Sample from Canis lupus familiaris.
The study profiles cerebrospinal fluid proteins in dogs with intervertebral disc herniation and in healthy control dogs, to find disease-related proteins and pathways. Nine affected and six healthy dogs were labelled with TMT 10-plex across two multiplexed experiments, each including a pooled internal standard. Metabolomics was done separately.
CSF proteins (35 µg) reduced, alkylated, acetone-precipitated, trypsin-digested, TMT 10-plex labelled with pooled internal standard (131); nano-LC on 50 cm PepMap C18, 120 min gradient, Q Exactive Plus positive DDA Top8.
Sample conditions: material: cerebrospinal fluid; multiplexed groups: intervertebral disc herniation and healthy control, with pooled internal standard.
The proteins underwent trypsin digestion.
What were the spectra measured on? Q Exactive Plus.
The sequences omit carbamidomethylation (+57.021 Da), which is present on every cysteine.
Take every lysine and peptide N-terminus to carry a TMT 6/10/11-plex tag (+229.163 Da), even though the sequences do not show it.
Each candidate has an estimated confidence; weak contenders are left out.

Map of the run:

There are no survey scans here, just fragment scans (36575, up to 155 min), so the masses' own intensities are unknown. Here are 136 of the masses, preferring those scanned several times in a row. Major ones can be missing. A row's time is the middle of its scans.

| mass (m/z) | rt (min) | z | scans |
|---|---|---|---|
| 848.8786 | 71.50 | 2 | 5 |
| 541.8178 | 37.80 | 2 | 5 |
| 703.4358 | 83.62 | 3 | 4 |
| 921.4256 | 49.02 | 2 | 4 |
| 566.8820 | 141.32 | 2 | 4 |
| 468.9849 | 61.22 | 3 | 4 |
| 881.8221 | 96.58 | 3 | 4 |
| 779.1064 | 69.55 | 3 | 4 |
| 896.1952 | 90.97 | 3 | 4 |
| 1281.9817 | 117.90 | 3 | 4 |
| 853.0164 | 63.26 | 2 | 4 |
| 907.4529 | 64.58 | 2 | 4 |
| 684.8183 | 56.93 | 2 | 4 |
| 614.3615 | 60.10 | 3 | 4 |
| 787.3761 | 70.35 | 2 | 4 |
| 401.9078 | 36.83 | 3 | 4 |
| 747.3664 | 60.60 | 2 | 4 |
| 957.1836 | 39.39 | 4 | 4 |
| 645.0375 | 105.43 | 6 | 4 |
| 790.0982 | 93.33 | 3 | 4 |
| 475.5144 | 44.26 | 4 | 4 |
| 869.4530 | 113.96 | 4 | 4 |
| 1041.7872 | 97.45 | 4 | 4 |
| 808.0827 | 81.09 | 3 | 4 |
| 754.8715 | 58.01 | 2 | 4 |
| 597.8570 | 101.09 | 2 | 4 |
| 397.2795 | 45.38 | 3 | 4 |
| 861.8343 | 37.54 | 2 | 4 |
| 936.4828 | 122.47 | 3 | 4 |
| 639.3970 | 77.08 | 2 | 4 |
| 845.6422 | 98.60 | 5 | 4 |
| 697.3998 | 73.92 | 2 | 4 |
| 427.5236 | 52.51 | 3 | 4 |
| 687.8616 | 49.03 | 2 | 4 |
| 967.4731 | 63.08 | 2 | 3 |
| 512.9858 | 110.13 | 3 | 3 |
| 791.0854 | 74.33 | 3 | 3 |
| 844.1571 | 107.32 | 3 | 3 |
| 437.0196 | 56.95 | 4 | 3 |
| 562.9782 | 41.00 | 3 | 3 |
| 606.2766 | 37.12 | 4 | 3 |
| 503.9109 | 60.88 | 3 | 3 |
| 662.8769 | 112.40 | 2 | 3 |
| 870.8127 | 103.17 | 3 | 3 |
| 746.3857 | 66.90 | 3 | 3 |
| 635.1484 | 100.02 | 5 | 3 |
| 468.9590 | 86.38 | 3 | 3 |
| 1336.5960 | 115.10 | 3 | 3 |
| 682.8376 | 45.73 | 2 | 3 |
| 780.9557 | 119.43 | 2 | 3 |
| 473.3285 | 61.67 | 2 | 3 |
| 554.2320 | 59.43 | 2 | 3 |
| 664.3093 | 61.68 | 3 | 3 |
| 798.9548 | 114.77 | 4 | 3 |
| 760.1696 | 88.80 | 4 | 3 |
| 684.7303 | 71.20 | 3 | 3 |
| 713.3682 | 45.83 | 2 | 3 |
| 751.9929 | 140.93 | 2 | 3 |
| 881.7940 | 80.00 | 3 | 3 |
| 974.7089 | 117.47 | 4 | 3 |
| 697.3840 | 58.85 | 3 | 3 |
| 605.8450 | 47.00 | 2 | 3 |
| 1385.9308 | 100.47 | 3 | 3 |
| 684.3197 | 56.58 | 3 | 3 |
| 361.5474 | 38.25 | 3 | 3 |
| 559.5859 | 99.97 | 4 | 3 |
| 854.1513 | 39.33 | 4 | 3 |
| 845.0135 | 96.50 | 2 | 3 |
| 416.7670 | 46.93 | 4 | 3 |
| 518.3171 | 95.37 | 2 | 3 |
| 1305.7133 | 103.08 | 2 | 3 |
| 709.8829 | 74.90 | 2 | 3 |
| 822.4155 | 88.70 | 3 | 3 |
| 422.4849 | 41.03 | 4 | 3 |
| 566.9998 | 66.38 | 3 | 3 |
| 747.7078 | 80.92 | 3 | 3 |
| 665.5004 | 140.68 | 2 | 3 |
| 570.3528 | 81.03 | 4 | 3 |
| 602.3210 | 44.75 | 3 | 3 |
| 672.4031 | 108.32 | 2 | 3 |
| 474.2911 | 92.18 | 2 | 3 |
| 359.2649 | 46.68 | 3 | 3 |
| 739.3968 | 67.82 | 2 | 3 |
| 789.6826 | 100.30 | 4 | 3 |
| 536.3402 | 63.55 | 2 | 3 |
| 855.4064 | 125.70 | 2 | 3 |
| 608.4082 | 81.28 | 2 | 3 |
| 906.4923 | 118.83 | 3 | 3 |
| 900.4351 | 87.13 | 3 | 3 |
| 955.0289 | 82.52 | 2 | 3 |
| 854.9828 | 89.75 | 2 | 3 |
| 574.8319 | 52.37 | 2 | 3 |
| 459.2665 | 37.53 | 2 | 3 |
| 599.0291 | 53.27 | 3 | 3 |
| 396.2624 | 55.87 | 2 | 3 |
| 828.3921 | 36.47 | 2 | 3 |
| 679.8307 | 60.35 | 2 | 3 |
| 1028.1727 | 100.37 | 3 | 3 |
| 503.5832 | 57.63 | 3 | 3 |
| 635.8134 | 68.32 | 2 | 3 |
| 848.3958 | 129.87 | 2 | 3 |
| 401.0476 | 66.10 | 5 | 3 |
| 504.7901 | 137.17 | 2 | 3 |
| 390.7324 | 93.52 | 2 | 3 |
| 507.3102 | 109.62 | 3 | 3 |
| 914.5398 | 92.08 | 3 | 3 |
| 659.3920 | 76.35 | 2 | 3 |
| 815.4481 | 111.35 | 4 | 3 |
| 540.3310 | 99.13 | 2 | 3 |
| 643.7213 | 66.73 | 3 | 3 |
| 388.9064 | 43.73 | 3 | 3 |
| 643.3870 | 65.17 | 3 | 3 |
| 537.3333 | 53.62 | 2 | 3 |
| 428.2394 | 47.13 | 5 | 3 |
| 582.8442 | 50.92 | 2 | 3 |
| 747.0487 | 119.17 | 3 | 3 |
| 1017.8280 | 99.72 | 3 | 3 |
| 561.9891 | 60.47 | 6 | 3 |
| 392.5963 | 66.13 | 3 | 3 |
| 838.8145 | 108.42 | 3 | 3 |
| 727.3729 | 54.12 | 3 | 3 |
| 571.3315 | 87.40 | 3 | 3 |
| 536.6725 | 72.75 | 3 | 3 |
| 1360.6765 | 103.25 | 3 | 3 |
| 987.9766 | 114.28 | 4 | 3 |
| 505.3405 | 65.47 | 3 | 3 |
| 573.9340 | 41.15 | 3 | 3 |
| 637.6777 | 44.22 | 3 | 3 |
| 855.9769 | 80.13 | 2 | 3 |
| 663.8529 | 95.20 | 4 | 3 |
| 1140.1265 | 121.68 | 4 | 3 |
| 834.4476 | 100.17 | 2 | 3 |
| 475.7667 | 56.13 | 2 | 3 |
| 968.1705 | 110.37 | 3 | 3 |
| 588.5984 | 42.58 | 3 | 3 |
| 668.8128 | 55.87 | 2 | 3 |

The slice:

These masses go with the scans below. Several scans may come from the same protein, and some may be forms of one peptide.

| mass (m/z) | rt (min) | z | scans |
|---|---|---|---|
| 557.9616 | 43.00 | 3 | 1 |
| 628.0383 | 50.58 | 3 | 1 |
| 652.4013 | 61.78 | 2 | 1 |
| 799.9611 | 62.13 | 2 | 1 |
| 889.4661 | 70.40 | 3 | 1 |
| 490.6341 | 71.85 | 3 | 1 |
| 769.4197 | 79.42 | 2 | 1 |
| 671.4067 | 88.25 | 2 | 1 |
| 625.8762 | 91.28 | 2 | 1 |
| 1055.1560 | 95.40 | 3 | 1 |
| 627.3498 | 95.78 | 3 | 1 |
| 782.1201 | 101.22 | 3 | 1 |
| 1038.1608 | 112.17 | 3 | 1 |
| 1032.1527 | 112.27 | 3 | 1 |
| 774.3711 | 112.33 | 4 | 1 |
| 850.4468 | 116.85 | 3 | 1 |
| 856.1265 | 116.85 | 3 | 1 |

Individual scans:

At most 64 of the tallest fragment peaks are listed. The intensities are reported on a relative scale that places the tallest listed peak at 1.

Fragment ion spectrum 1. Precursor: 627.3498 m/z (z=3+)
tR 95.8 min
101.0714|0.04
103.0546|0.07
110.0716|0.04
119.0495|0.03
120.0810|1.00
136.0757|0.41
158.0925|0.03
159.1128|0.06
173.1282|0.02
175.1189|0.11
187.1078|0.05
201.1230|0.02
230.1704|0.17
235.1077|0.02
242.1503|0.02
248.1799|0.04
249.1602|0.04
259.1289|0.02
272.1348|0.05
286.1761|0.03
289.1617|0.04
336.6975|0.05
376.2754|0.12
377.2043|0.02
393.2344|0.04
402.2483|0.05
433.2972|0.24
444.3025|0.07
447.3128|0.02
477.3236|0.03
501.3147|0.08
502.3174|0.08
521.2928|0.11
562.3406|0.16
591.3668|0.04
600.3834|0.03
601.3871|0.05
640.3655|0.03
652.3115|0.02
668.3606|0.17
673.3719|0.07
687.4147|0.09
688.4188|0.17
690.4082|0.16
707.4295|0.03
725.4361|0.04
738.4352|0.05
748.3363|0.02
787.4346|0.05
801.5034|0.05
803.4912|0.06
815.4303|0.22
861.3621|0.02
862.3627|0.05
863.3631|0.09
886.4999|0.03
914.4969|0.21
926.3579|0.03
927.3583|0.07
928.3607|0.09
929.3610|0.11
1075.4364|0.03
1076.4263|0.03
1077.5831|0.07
Fragment assignments: 101.0714 is imm(Q) | 120.0810 is imm(F) | 136.0757 is imm(Y) | 230.1704 is intact tag | 242.1503 is int(LQ) | 336.6975 is y4-18^2 | 376.2754 is y1 | 393.2344 is b1 | 402.2483 is y5^2 | 433.2972 is y2 | 521.2928 is b2 | 562.3406 is y3 | 640.3655 is a3 | 668.3606 is b3 | 673.3719 is y4-17 | 787.4346 is a4 | 803.4912 is y5 | 815.4303 is b4 | 886.4999 is a5 | 914.4969 is b5
Top candidate: YQFFVYLQEGK
P(correct): 99%

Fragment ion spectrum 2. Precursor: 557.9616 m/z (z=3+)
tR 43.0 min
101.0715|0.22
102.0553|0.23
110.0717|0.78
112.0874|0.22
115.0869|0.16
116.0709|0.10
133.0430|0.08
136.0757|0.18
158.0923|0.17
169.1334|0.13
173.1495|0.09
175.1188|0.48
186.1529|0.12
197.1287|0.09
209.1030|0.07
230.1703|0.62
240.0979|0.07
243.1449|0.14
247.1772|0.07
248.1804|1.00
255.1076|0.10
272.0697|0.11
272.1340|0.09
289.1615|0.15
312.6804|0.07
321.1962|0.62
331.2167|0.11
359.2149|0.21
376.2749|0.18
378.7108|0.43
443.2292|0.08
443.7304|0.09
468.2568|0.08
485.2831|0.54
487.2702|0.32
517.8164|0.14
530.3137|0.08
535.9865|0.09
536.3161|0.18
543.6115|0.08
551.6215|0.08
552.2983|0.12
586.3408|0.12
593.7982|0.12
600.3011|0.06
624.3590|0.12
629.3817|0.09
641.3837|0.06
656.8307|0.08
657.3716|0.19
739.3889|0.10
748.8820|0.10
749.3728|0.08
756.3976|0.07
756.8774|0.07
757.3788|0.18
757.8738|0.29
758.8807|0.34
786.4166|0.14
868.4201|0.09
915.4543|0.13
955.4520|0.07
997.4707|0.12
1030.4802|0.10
Fragment assignments: 101.0715 is imm(Q) | 102.0553 is imm(E) | 112.0874 is imm(R-17) | 158.0923 is y1-17 | 169.1334 is int(PV-28) | 175.1188 is y1 | 197.1287 is int(PV) | 230.1703 is intact tag | 243.1449 is y5^2 | 272.1340 is y3-17 | 289.1615 is y3 | 312.6804 is y6-17^2 | 321.1962 is y6^2 | 331.2167 is a1 | 359.2149 is b1 | 378.7108 is y7^2 | 443.2292 is y8^2 | 443.7304 is y8^2+i | 468.2568 is y5-17 | 485.2831 is y5 | 487.2702 is b2 | 530.3137 is a3 | 551.6215 is prec-18^3 | 593.7982 is b8^2 | 624.3590 is y6-17 | 629.3817 is a4 | 641.3837 is y6 | 656.8307 is y12^2 | 657.3716 is b4 | 739.3889 is y7-17 | 748.8820 is b12^2 | 756.3976 is y7 | 786.4166 is b5 | 868.4201 is y8-17 | 915.4543 is b6 | 997.4707 is y9-17 | 1030.4802 is b7
Top candidate: EQAVEEDRPVGGR picked at isotope +1
P(correct): 98%

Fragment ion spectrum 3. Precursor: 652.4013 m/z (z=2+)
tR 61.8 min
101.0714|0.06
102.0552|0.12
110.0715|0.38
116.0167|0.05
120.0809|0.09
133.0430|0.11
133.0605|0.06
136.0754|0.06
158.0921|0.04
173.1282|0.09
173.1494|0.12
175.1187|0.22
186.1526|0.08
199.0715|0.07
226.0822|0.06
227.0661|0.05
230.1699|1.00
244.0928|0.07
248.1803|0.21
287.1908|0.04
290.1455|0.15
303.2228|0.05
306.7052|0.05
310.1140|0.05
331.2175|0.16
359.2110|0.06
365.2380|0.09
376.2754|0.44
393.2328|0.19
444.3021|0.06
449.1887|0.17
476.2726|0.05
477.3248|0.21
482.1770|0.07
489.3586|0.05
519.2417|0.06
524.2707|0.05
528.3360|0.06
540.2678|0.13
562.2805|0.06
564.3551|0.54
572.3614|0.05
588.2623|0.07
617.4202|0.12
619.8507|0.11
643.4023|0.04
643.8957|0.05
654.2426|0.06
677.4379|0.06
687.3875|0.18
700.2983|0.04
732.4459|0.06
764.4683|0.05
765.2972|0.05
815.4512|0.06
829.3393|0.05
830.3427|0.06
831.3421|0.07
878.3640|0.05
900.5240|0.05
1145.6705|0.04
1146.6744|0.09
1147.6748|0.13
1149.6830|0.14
Fragment assignments: 101.0714 is imm(Q) | 230.1699 is intact tag | 303.2228 is a1 | 331.2175 is b1 | 376.2754 is y1 | 444.3021 is b2 | 489.3586 is y2 | 572.3614 is b3 | 617.4202 is y3 | 643.4023 is prec-18^2 | 643.8957 is prec-17^2 | 687.3875 is b4 | 732.4459 is y4 | 815.4512 is b5
Top candidate: TLQDQLK
P(correct): 99%

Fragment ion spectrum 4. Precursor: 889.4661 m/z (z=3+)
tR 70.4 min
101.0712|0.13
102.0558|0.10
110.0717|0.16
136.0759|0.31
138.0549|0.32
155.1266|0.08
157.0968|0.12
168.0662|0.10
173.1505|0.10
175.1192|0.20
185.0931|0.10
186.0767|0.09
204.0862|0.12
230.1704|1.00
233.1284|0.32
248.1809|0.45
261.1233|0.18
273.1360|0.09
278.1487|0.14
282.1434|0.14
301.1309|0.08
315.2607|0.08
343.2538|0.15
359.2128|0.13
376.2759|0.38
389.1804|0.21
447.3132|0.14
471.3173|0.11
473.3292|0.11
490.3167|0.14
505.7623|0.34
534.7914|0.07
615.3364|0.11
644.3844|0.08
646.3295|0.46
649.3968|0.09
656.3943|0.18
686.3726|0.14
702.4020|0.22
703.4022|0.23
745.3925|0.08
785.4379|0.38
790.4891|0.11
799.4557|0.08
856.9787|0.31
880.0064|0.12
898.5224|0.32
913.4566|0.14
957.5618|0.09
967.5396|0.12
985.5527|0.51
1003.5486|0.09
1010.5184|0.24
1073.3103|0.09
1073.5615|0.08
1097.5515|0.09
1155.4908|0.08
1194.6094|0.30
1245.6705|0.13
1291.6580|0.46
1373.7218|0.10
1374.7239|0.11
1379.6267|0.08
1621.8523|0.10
Fragment assignments: 101.0712 is imm(Q) | 102.0558 is imm(E) | 110.0717 is imm(H) | 136.0759 is imm(Y) | 157.0968 is int(SP-28) | 175.1192 is y1 | 185.0931 is int(SP) | 230.1704 is intact tag | 233.1284 is int(PY-28) | 261.1233 is int(PY) | 282.1434 is int(PPS) | 315.2607 is a1 | 343.2538 is b1 | 389.1804 is int(PYQ) | 471.3173 is b2 | 505.7623 is y9^2 | 646.3295 is y12^2 | 656.3943 is b4 | 785.4379 is b5 | 898.5224 is b6 | 957.5618 is a7 | 967.5396 is b7-18 | 985.5527 is b7 | 1010.5184 is y9 | 1097.5515 is y10 | 1194.6094 is y11 | 1245.6705 is b9 | 1291.6580 is y12 | 1373.7218 is b10 | 1374.7239 is b10+i
Top candidate: LQGQELSPYQPPSPPAQTGFHR picked at isotope +2
P(correct): 99%

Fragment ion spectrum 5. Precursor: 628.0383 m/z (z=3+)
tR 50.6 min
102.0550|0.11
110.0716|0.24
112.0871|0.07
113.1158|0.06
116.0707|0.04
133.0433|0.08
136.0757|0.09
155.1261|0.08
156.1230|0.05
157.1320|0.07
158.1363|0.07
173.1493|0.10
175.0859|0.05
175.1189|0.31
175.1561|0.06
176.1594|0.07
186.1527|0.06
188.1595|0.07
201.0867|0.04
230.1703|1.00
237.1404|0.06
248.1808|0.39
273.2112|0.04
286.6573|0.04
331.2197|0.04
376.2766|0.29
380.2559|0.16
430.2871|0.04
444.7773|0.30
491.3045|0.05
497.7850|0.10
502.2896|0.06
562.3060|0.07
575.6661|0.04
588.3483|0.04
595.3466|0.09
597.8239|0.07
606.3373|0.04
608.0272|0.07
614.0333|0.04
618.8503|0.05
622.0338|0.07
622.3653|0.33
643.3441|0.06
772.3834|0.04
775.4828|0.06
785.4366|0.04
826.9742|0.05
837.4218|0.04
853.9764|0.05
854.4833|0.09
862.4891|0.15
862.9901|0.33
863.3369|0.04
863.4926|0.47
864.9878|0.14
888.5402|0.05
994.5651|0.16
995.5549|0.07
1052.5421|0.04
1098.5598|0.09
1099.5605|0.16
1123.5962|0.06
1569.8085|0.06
Fragment assignments: 102.0550 is imm(E) | 112.0871 is imm(R-17) | 136.0757 is imm(Y) | 175.1189 is y1 | 230.1703 is intact tag | 380.2559 is y4^2 | 444.7773 is y5^2 | 497.7850 is b4^2 | 502.2896 is y6^2 | 562.3060 is b5^2 | 618.8503 is b6^2 | 622.0338 is prec-18^3 | 622.3653 is prec-17^3 | 888.5402 is y5 | 994.5651 is b4 | 1123.5962 is b5
Top candidate: KYEDEINKR
P(correct): 98%

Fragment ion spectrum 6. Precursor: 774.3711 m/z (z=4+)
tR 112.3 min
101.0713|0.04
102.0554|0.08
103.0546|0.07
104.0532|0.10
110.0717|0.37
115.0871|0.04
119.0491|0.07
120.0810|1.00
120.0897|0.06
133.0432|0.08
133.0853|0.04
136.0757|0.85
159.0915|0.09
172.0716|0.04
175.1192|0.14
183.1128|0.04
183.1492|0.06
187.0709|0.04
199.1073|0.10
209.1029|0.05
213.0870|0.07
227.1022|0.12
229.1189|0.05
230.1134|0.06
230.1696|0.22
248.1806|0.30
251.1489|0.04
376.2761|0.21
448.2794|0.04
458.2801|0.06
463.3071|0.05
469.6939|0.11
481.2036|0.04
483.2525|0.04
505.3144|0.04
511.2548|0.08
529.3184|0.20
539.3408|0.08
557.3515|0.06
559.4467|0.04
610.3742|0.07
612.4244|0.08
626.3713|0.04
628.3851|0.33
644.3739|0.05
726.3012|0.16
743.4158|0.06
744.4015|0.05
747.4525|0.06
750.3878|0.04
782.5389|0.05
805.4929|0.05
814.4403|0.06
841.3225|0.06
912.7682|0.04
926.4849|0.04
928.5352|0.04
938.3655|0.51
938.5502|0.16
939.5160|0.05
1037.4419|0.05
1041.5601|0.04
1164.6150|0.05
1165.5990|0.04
Fragment assignments: 102.0554 is imm(E) | 104.0532 is imm(M) | 120.0810 is imm(F) | 133.0432 is imm(C(cam)) | 136.0757 is imm(Y) | 172.0716 is int(GN) | 175.1192 is y1 | 199.1073 is int(PE-28) | 213.0870 is int(PD) | 227.1022 is int(PE) | 229.1189 is int(EV) | 230.1696 is intact tag | 469.6939 is y7^2 | 511.2548 is int(PELGN) | 529.3184 is b3 | 610.3742 is b4-18 | 628.3851 is b4 | 726.3012 is y5 | 841.3225 is y6 | 938.3655 is y7 | 1037.4419 is y8 | 1164.6150 is b8
Top candidate: GLEVFYPELGNIGCMFVPDCNNYR picked at isotope +1
P(correct): 85%
Lower-ranked matches: something unlisted (prob. 15%)

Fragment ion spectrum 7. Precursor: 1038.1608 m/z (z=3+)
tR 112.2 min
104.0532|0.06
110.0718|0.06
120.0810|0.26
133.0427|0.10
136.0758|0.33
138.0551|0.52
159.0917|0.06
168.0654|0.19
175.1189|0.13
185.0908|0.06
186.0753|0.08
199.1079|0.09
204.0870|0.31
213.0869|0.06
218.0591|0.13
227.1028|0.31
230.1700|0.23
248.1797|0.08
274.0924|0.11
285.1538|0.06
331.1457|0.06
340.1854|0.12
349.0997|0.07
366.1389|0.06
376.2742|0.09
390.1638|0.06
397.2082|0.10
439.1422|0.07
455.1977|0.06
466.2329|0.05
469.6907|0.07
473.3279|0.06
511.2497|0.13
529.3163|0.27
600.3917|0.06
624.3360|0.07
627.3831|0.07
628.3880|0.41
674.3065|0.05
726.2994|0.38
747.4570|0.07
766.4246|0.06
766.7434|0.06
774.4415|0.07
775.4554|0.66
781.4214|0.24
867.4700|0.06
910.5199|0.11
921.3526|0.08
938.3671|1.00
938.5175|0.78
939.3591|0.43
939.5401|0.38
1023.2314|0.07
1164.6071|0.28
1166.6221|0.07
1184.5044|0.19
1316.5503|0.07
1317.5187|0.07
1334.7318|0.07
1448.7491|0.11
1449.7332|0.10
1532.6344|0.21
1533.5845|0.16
Fragment assignments: 104.0532 is imm(M) | 120.0810 is imm(F) | 133.0427 is imm(C(cam)) | 136.0758 is imm(Y) | 175.1189 is y1 | 185.0908 is int(PD-28) | 199.1079 is int(PE-28) | 213.0869 is int(PD) | 218.0591 is int(GC) | 227.1028 is int(PE) | 230.1700 is intact tag | 285.1538 is int(LGN) | 340.1854 is int(PEL) | 390.1638 is int(YPE) | 397.2082 is int(PELG) | 469.6907 is y7^2 | 511.2497 is int(PELGN) | 529.3163 is b3 | 600.3917 is a4 | 624.3360 is int(PELGNI) | 628.3880 is b4 | 726.2994 is y5 | 747.4570 is a5 | 775.4554 is b5 | 910.5199 is a6 | 921.3526 is y7-17 | 938.3671 is y7 | 938.5175 is b6 | 1164.6071 is b8 | 1184.5044 is y9 | 1334.7318 is b10 | 1448.7491 is b11
Top candidate: GLEVFYPELGNIGCM(ox)FVPDCNNYR picked at isotope +3
P(correct): 90%

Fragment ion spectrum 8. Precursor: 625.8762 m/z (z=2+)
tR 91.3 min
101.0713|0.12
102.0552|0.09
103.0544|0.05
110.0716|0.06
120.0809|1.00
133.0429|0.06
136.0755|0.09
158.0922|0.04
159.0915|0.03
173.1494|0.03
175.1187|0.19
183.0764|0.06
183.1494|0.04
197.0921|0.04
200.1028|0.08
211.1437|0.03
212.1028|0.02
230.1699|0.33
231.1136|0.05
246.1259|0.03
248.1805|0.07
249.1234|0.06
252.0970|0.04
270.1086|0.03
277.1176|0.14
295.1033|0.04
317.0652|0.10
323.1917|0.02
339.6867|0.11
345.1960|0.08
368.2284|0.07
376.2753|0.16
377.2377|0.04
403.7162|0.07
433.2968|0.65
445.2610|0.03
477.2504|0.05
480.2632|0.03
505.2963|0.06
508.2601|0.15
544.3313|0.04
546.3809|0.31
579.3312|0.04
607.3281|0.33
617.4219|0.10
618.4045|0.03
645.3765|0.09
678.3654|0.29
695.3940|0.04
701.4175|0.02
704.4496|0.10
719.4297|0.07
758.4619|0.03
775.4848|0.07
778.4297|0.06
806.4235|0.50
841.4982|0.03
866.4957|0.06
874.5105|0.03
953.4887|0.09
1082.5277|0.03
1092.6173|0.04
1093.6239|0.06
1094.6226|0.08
Fragment assignments: 101.0713 is imm(Q) | 120.0809 is imm(F) | 158.0922 is y1-17 | 175.1187 is y1 | 230.1699 is intact tag | 368.2284 is y3-17 | 377.2377 is b1 | 505.2963 is b2 | 701.4175 is b4-18 | 719.4297 is b4 | 866.4957 is b5 | 874.5105 is y7
Top candidate: FQLTFPLR
P(correct): 98%

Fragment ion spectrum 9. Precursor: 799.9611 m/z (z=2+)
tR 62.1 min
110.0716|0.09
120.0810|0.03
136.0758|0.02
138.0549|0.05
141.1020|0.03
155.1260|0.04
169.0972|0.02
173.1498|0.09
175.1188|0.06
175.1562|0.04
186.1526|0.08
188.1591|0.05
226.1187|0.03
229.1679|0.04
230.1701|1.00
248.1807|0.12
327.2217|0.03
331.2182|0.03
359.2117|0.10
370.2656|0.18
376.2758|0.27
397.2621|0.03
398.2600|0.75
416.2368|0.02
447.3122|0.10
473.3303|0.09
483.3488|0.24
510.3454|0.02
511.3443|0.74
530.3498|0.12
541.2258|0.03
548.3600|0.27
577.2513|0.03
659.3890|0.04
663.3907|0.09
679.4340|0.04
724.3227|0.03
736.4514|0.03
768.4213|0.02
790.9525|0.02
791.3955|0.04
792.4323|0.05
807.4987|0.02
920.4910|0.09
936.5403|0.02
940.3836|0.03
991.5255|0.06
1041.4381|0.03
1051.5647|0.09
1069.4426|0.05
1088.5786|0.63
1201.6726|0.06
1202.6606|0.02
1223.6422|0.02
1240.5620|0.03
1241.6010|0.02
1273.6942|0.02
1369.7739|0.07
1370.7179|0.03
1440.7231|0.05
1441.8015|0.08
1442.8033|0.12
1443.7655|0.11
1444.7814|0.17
Fragment assignments: no ion series assigned
Top candidate: unidentified

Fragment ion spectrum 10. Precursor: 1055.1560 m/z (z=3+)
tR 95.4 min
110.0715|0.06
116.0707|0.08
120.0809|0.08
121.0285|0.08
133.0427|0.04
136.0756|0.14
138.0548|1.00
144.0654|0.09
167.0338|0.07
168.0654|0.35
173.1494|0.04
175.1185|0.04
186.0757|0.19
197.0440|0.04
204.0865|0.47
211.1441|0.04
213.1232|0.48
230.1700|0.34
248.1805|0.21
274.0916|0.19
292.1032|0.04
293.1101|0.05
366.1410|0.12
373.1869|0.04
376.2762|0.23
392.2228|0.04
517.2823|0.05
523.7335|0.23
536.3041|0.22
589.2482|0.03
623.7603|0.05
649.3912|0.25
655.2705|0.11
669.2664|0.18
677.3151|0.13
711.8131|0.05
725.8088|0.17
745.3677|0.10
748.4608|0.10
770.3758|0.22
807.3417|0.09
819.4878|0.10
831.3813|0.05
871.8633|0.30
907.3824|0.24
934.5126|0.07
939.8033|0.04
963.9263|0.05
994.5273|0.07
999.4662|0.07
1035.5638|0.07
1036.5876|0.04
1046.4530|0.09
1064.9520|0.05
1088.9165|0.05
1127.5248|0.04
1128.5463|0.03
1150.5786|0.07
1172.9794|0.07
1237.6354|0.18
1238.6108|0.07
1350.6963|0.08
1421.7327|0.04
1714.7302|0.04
Fragment assignments: 133.0427 is imm(C(cam)) | 136.0756 is imm(Y) | 230.1700 is intact tag | 373.1869 is b4^2 | 376.2762 is y1 | 523.7335 is b7^2 | 536.3041 is y2 | 589.2482 is b8^2 | 649.3912 is y3 | 669.2664 is b9^2 | 725.8088 is b10^2 | 745.3677 is b4 | 748.4608 is y4 | 807.3417 is b11^2 | 819.4878 is y5 | 871.8633 is b12^2 | 907.3824 is b13^2 | 934.5126 is y6 | 963.9263 is b14^2 | 1035.5638 is y7 | 1046.4530 is b7 | 1064.9520 is b16^2 | 1150.5786 is y8 | 1172.9794 is b18^2 | 1237.6354 is y9 | 1350.6963 is y10 | 1421.7327 is y11
Top candidate: RDEDEGDMCLYEALSDTDAVLCK
P(correct): 99%

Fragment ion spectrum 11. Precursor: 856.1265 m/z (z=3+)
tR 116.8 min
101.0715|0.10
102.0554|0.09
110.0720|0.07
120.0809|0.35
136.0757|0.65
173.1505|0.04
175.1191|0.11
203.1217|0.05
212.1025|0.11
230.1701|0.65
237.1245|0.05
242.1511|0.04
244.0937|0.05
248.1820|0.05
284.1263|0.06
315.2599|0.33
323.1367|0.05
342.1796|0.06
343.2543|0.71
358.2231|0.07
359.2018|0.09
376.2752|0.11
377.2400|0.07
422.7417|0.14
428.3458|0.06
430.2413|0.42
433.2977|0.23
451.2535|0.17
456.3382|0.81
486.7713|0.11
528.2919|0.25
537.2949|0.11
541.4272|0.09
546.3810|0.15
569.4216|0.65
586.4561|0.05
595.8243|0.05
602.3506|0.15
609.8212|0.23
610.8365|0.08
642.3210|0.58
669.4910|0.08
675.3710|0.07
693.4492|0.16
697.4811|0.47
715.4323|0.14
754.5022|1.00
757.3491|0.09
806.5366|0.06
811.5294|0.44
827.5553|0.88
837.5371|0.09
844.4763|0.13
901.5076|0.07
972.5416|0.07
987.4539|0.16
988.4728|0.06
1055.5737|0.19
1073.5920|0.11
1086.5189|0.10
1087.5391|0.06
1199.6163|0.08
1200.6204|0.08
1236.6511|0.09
Fragment assignments: 102.0554 is imm(E) | 120.0809 is imm(F) | 136.0757 is imm(Y) | 175.1191 is y1 | 230.1701 is intact tag | 242.1511 is int(GAL) | 284.1263 is int(PDA) | 342.1796 is y3-17 | 359.2018 is y3 | 377.2400 is b1 | 430.2413 is y4 | 602.3506 is b4 | 642.3210 is y6 | 715.4323 is b5 | 757.3491 is y7 | 844.4763 is b6 | 901.5076 is b7 | 972.5416 is b8 | 1055.5737 is b9-18 | 1073.5920 is b9 | 1236.6511 is b10
Top candidate: FPGALEGATYILVM(ox)VDPDAPSR picked at isotope +2
P(correct): 90%

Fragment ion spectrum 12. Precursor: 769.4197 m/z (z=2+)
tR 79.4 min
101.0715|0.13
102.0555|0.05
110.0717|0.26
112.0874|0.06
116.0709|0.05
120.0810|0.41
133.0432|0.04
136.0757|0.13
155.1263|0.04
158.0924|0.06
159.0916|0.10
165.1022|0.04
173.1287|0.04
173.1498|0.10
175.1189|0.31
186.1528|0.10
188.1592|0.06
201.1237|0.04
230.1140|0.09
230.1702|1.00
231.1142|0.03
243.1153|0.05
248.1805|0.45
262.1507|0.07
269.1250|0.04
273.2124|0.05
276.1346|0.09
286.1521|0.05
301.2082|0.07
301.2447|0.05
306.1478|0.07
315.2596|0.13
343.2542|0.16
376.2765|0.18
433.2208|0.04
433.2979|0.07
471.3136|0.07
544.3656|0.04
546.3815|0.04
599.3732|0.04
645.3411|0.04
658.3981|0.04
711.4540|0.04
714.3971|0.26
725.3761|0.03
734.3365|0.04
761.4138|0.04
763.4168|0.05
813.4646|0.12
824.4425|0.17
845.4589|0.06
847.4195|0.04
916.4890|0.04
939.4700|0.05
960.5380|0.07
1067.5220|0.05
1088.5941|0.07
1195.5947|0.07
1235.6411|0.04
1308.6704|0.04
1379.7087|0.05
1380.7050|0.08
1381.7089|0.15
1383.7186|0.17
Fragment assignments: 101.0715 is imm(Q) | 112.0874 is imm(R-17) | 120.0810 is imm(F) | 158.0924 is y1-17 | 175.1189 is y1 | 230.1702 is intact tag | 286.1521 is y2-17 | 315.2596 is a1 | 343.2542 is b1 | 433.2208 is y3-17 | 471.3136 is b2 | 599.3732 is b3 | 714.3971 is b4 | 725.3761 is y5 | 813.4646 is b5 | 824.4425 is y6 | 939.4700 is y7 | 960.5380 is b6 | 1067.5220 is y8 | 1088.5941 is b7 | 1195.5947 is y9
Top candidate: LQQDVFQFQR
P(correct): 99%

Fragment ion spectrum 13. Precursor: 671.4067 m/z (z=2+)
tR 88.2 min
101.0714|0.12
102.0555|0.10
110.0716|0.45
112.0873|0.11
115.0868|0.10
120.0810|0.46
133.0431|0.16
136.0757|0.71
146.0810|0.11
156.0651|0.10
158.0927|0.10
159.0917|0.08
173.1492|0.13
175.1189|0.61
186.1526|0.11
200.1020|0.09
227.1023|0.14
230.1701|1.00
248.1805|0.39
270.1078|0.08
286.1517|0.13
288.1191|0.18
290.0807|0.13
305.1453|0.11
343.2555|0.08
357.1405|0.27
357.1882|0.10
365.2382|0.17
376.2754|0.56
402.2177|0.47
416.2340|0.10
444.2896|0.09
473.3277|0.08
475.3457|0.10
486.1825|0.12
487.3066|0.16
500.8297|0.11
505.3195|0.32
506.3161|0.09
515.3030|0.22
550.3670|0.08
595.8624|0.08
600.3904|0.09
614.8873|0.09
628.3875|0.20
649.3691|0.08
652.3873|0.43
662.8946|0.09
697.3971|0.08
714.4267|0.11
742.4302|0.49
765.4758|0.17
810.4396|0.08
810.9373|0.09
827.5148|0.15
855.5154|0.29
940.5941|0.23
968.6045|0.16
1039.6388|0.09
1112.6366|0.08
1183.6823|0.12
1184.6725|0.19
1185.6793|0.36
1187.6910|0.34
Fragment assignments: 101.0714 is imm(Q) | 112.0873 is imm(R-17) | 158.0927 is y1-17 | 175.1189 is y1 | 230.1701 is intact tag | 286.1517 is y2-17 | 357.1882 is y3-17 | 402.2177 is b2 | 515.3030 is b3 | 600.3904 is y5 | 628.3875 is b4 | 662.8946 is prec-17^2 | 697.3971 is y6-17 | 714.4267 is y6 | 742.4302 is b5 | 827.5148 is y7 | 855.5154 is b6 | 940.5941 is y8 | 968.6045 is b7 | 1039.6388 is b8
Top candidate: GDIINLLAQR
P(correct): 99%

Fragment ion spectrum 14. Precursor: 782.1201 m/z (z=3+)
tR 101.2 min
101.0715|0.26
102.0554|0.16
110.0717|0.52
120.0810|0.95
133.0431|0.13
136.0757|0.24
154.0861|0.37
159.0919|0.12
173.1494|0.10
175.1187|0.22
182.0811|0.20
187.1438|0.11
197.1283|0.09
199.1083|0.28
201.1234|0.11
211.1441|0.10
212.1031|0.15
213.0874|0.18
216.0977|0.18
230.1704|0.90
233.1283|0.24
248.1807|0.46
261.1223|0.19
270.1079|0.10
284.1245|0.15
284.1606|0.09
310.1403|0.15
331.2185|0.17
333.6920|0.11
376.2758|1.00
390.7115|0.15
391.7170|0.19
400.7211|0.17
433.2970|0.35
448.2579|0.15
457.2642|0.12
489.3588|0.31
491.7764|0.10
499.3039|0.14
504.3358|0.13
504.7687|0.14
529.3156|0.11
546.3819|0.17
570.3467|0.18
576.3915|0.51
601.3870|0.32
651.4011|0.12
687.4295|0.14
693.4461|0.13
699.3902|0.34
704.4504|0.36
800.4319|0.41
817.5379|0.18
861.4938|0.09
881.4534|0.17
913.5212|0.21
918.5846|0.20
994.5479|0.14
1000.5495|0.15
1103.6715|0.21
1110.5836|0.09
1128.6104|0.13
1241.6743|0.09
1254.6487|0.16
Fragment assignments: 101.0715 is imm(Q) | 102.0554 is imm(E) | 230.1704 is intact tag | 331.2185 is b1 | 376.2758 is y1 | 489.3588 is y2 | 499.3039 is b3 | 570.3467 is b4 | 576.3915 is y3 | 687.4295 is y4-17 | 699.3902 is b5 | 704.4504 is y4 | 800.4319 is b6 | 817.5379 is y5 | 913.5212 is b7 | 918.5846 is y6 | 1000.5495 is b8 | 1103.6715 is y8 | 1110.5836 is b9-18 | 1128.6104 is b9
Top candidate: TPAAETLSQLGQTLQSLK
P(correct): 99%

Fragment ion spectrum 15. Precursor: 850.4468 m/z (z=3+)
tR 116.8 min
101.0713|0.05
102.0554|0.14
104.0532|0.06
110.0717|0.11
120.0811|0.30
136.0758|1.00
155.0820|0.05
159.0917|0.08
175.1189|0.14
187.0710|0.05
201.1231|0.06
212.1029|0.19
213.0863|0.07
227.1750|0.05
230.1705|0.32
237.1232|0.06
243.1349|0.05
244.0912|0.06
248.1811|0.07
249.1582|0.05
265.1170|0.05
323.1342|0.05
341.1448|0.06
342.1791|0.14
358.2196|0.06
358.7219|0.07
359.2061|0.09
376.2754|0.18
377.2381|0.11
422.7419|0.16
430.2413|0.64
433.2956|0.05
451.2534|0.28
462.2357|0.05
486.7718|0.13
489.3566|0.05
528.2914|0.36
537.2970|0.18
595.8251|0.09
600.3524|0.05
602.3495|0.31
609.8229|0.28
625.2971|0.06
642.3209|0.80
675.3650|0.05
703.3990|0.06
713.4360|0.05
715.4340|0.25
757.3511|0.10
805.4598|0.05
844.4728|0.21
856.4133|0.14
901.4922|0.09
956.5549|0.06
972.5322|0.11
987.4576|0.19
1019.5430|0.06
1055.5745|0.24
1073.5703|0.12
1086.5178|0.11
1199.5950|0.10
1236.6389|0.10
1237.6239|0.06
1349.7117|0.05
Fragment assignments: 102.0554 is imm(E) | 104.0532 is imm(M) | 120.0811 is imm(F) | 136.0758 is imm(Y) | 155.0820 is int(PG) | 175.1189 is y1 | 187.0710 is int(EG) | 213.0863 is int(DP) | 227.1750 is int(IL) | 230.1705 is intact tag | 237.1232 is int(TY-28) | 243.1349 is int(LE) | 265.1170 is int(TY) | 342.1791 is y3-17 | 359.2061 is y3 | 377.2381 is b1 | 430.2413 is y4 | 602.3495 is b4 | 625.2971 is y6-17 | 642.3209 is y6 | 715.4340 is b5 | 757.3511 is y7 | 844.4728 is b6 | 856.4133 is y8 | 901.4922 is b7 | 972.5322 is b8 | 987.4576 is y9 | 1055.5745 is b9-18 | 1073.5703 is b9 | 1086.5178 is y10 | 1199.5950 is y11 | 1236.6389 is b10 | 1349.7117 is b11
Top candidate: FPGALEGATYILVMVDPDAPSR picked at isotope +1
P(correct): 99%

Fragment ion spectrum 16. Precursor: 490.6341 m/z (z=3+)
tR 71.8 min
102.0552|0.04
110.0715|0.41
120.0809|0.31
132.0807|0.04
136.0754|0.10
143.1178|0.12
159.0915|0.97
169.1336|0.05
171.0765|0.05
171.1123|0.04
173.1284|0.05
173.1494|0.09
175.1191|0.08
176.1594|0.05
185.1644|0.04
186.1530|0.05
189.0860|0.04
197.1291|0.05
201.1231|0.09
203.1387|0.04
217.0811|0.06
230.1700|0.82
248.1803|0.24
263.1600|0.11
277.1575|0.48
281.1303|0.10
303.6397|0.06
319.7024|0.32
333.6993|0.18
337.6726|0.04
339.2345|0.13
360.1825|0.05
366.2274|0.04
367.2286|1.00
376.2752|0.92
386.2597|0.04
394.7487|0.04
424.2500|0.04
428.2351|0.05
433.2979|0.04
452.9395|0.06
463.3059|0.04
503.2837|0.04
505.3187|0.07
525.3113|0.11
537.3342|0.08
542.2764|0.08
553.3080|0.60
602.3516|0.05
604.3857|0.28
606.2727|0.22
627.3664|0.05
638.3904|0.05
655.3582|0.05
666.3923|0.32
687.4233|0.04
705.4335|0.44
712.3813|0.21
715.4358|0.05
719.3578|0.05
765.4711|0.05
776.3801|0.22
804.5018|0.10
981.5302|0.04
Fragment assignments: 110.0715 is imm(H) | 159.0915 is imm(W) | 173.1284 is int(VT-28) | 189.0860 is int(TD-28) | 201.1231 is int(VT) | 217.0811 is int(TD) | 230.1700 is intact tag | 277.1575 is b2^2 | 333.6993 is b3^2 | 339.2345 is a1 | 367.2286 is b1 | 376.2752 is y1 | 525.3113 is a2 | 553.3080 is b2 | 604.3857 is y3 | 638.3904 is a3 | 666.3923 is b3 | 687.4233 is y4-18 | 705.4335 is y4 | 804.5018 is y5 | 981.5302 is b6
Top candidate: HWLVTDIK
P(correct): 99%

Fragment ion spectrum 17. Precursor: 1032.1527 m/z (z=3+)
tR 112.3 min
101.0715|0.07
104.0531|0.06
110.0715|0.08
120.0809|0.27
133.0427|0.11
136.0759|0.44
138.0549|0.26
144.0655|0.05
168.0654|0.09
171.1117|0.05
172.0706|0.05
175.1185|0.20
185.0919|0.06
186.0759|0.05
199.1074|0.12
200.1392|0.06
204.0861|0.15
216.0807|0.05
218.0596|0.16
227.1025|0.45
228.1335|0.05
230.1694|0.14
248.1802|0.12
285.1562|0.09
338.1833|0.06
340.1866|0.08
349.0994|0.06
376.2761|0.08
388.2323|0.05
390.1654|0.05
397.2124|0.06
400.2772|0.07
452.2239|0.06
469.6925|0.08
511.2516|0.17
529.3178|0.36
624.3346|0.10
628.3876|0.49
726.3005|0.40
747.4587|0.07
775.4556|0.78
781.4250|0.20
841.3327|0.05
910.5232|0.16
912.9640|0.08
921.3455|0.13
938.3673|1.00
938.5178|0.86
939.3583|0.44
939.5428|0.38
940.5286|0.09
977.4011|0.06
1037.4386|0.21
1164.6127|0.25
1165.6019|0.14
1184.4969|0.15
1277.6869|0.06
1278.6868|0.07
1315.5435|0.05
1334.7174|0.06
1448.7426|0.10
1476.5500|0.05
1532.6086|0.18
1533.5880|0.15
Fragment assignments: 104.0531 is imm(M) | 120.0809 is imm(F) | 133.0427 is imm(C(cam)) | 136.0759 is imm(Y) | 171.1117 is int(LG) | 172.0706 is int(GN) | 175.1185 is y1 | 199.1074 is int(PE-28) | 200.1392 is int(NI-28) | 218.0596 is int(GC) | 227.1025 is int(PE) | 228.1335 is int(NI) | 230.1694 is intact tag | 285.1562 is int(LGN) | 338.1833 is y2 | 340.1866 is int(PEL) | 349.0994 is int(GCM) | 390.1654 is int(YPE) | 400.2772 is b2 | 452.2239 is y3 | 469.6925 is y7^2 | 511.2516 is int(PELGN) | 529.3178 is b3 | 624.3346 is int(PELGNI) | 628.3876 is b4 | 726.3005 is y5 | 747.4587 is a5 | 775.4556 is b5 | 841.3327 is y6 | 910.5232 is a6 | 921.3455 is y7-17 | 938.3673 is y7 | 938.5178 is b6 | 1037.4386 is y8 | 1164.6127 is b8 | 1184.4969 is y9 | 1277.6869 is b9 | 1278.6868 is b9+i | 1315.5435 is y10 | 1334.7174 is b10 | 1448.7426 is b11 | 1532.6086 is y12
Top candidate: GLEVFYPELGNIGCMFVPDCNNYR picked at isotope +1
P(correct): 99%

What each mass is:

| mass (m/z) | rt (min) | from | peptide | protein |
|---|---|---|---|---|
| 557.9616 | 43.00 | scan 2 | EQAVEEDRPVGGR picked at isotope +1 | GOLM1 |
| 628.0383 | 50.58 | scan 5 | KYEDEINKR | KRT1 of Homo sapiens (or a close relative), a contaminant |
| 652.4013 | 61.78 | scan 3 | TLQDQLK | GOLM1 |
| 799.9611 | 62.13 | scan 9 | no label | - |
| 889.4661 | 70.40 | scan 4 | LQGQELSPYQPPSPPAQTGFHR picked at isotope +2 | Phosphatidylethanolamine binding protein 4 (A0A8C0THS2) |
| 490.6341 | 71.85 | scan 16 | HWLVTDIK | Phosphatidylethanolamine binding protein 4 (A0A8C0THS2) |
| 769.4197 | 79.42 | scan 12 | LQQDVFQFQR | GOLM1 |
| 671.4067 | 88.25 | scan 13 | GDIINLLAQR | GOLM1 |
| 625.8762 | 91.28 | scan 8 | FQLTFPLR | NPTX1 |
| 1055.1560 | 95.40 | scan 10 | RDEDEGDMCLYEALSDTDAVLCK | Phosphatidylethanolamine binding protein 4 (A0A8C0THS2) |
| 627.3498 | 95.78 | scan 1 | YQFFVYLQEGK | Phosphatidylethanolamine binding protein 4 (A0A8C0THS2) |
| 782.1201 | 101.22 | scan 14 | TPAAETLSQLGQTLQSLK | NPTX1 |
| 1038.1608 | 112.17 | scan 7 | GLEVFYPELGNIGCM(ox)FVPDCNNYR picked at isotope +3 | Phosphatidylethanolamine binding protein 4 (A0A8C0THS2) |
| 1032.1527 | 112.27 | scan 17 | GLEVFYPELGNIGCMFVPDCNNYR picked at isotope +1 | Phosphatidylethanolamine binding protein 4 (A0A8C0THS2) |
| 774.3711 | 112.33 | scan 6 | GLEVFYPELGNIGCMFVPDCNNYR picked at isotope +1 | Phosphatidylethanolamine binding protein 4 (A0A8C0THS2) |
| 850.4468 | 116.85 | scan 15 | FPGALEGATYILVMVDPDAPSR picked at isotope +1 | Phosphatidylethanolamine binding protein 4 (A0A8C0THS2) |
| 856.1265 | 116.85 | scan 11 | FPGALEGATYILVM(ox)VDPDAPSR picked at isotope +2 | Phosphatidylethanolamine binding protein 4 (A0A8C0THS2) |

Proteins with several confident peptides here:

- Scans 1, 4, 6, 7, 10, 11, 15, 16 and 17: 6 peptides of Phosphatidylethanolamine binding protein 4 (A0A8C0THS2). These scans cover residues 145-191, 204-225, 235-242 and 251-283 of its 344 residues.
- Scans 2, 3, 12 and 13: 4 peptides of Golgi membrane protein 1 (GOLM1, A0A8P0TF74). These scans cover residues 135-141, 150-159, 296-308 and 406-415 of its 422 residues.
- Scans 8 and 14: 2 peptides of Neuronal pentraxin 1 (NPTX1, A0A8C0PWX4). These scans cover residues 124-141 and 228-235 of its 432 residues.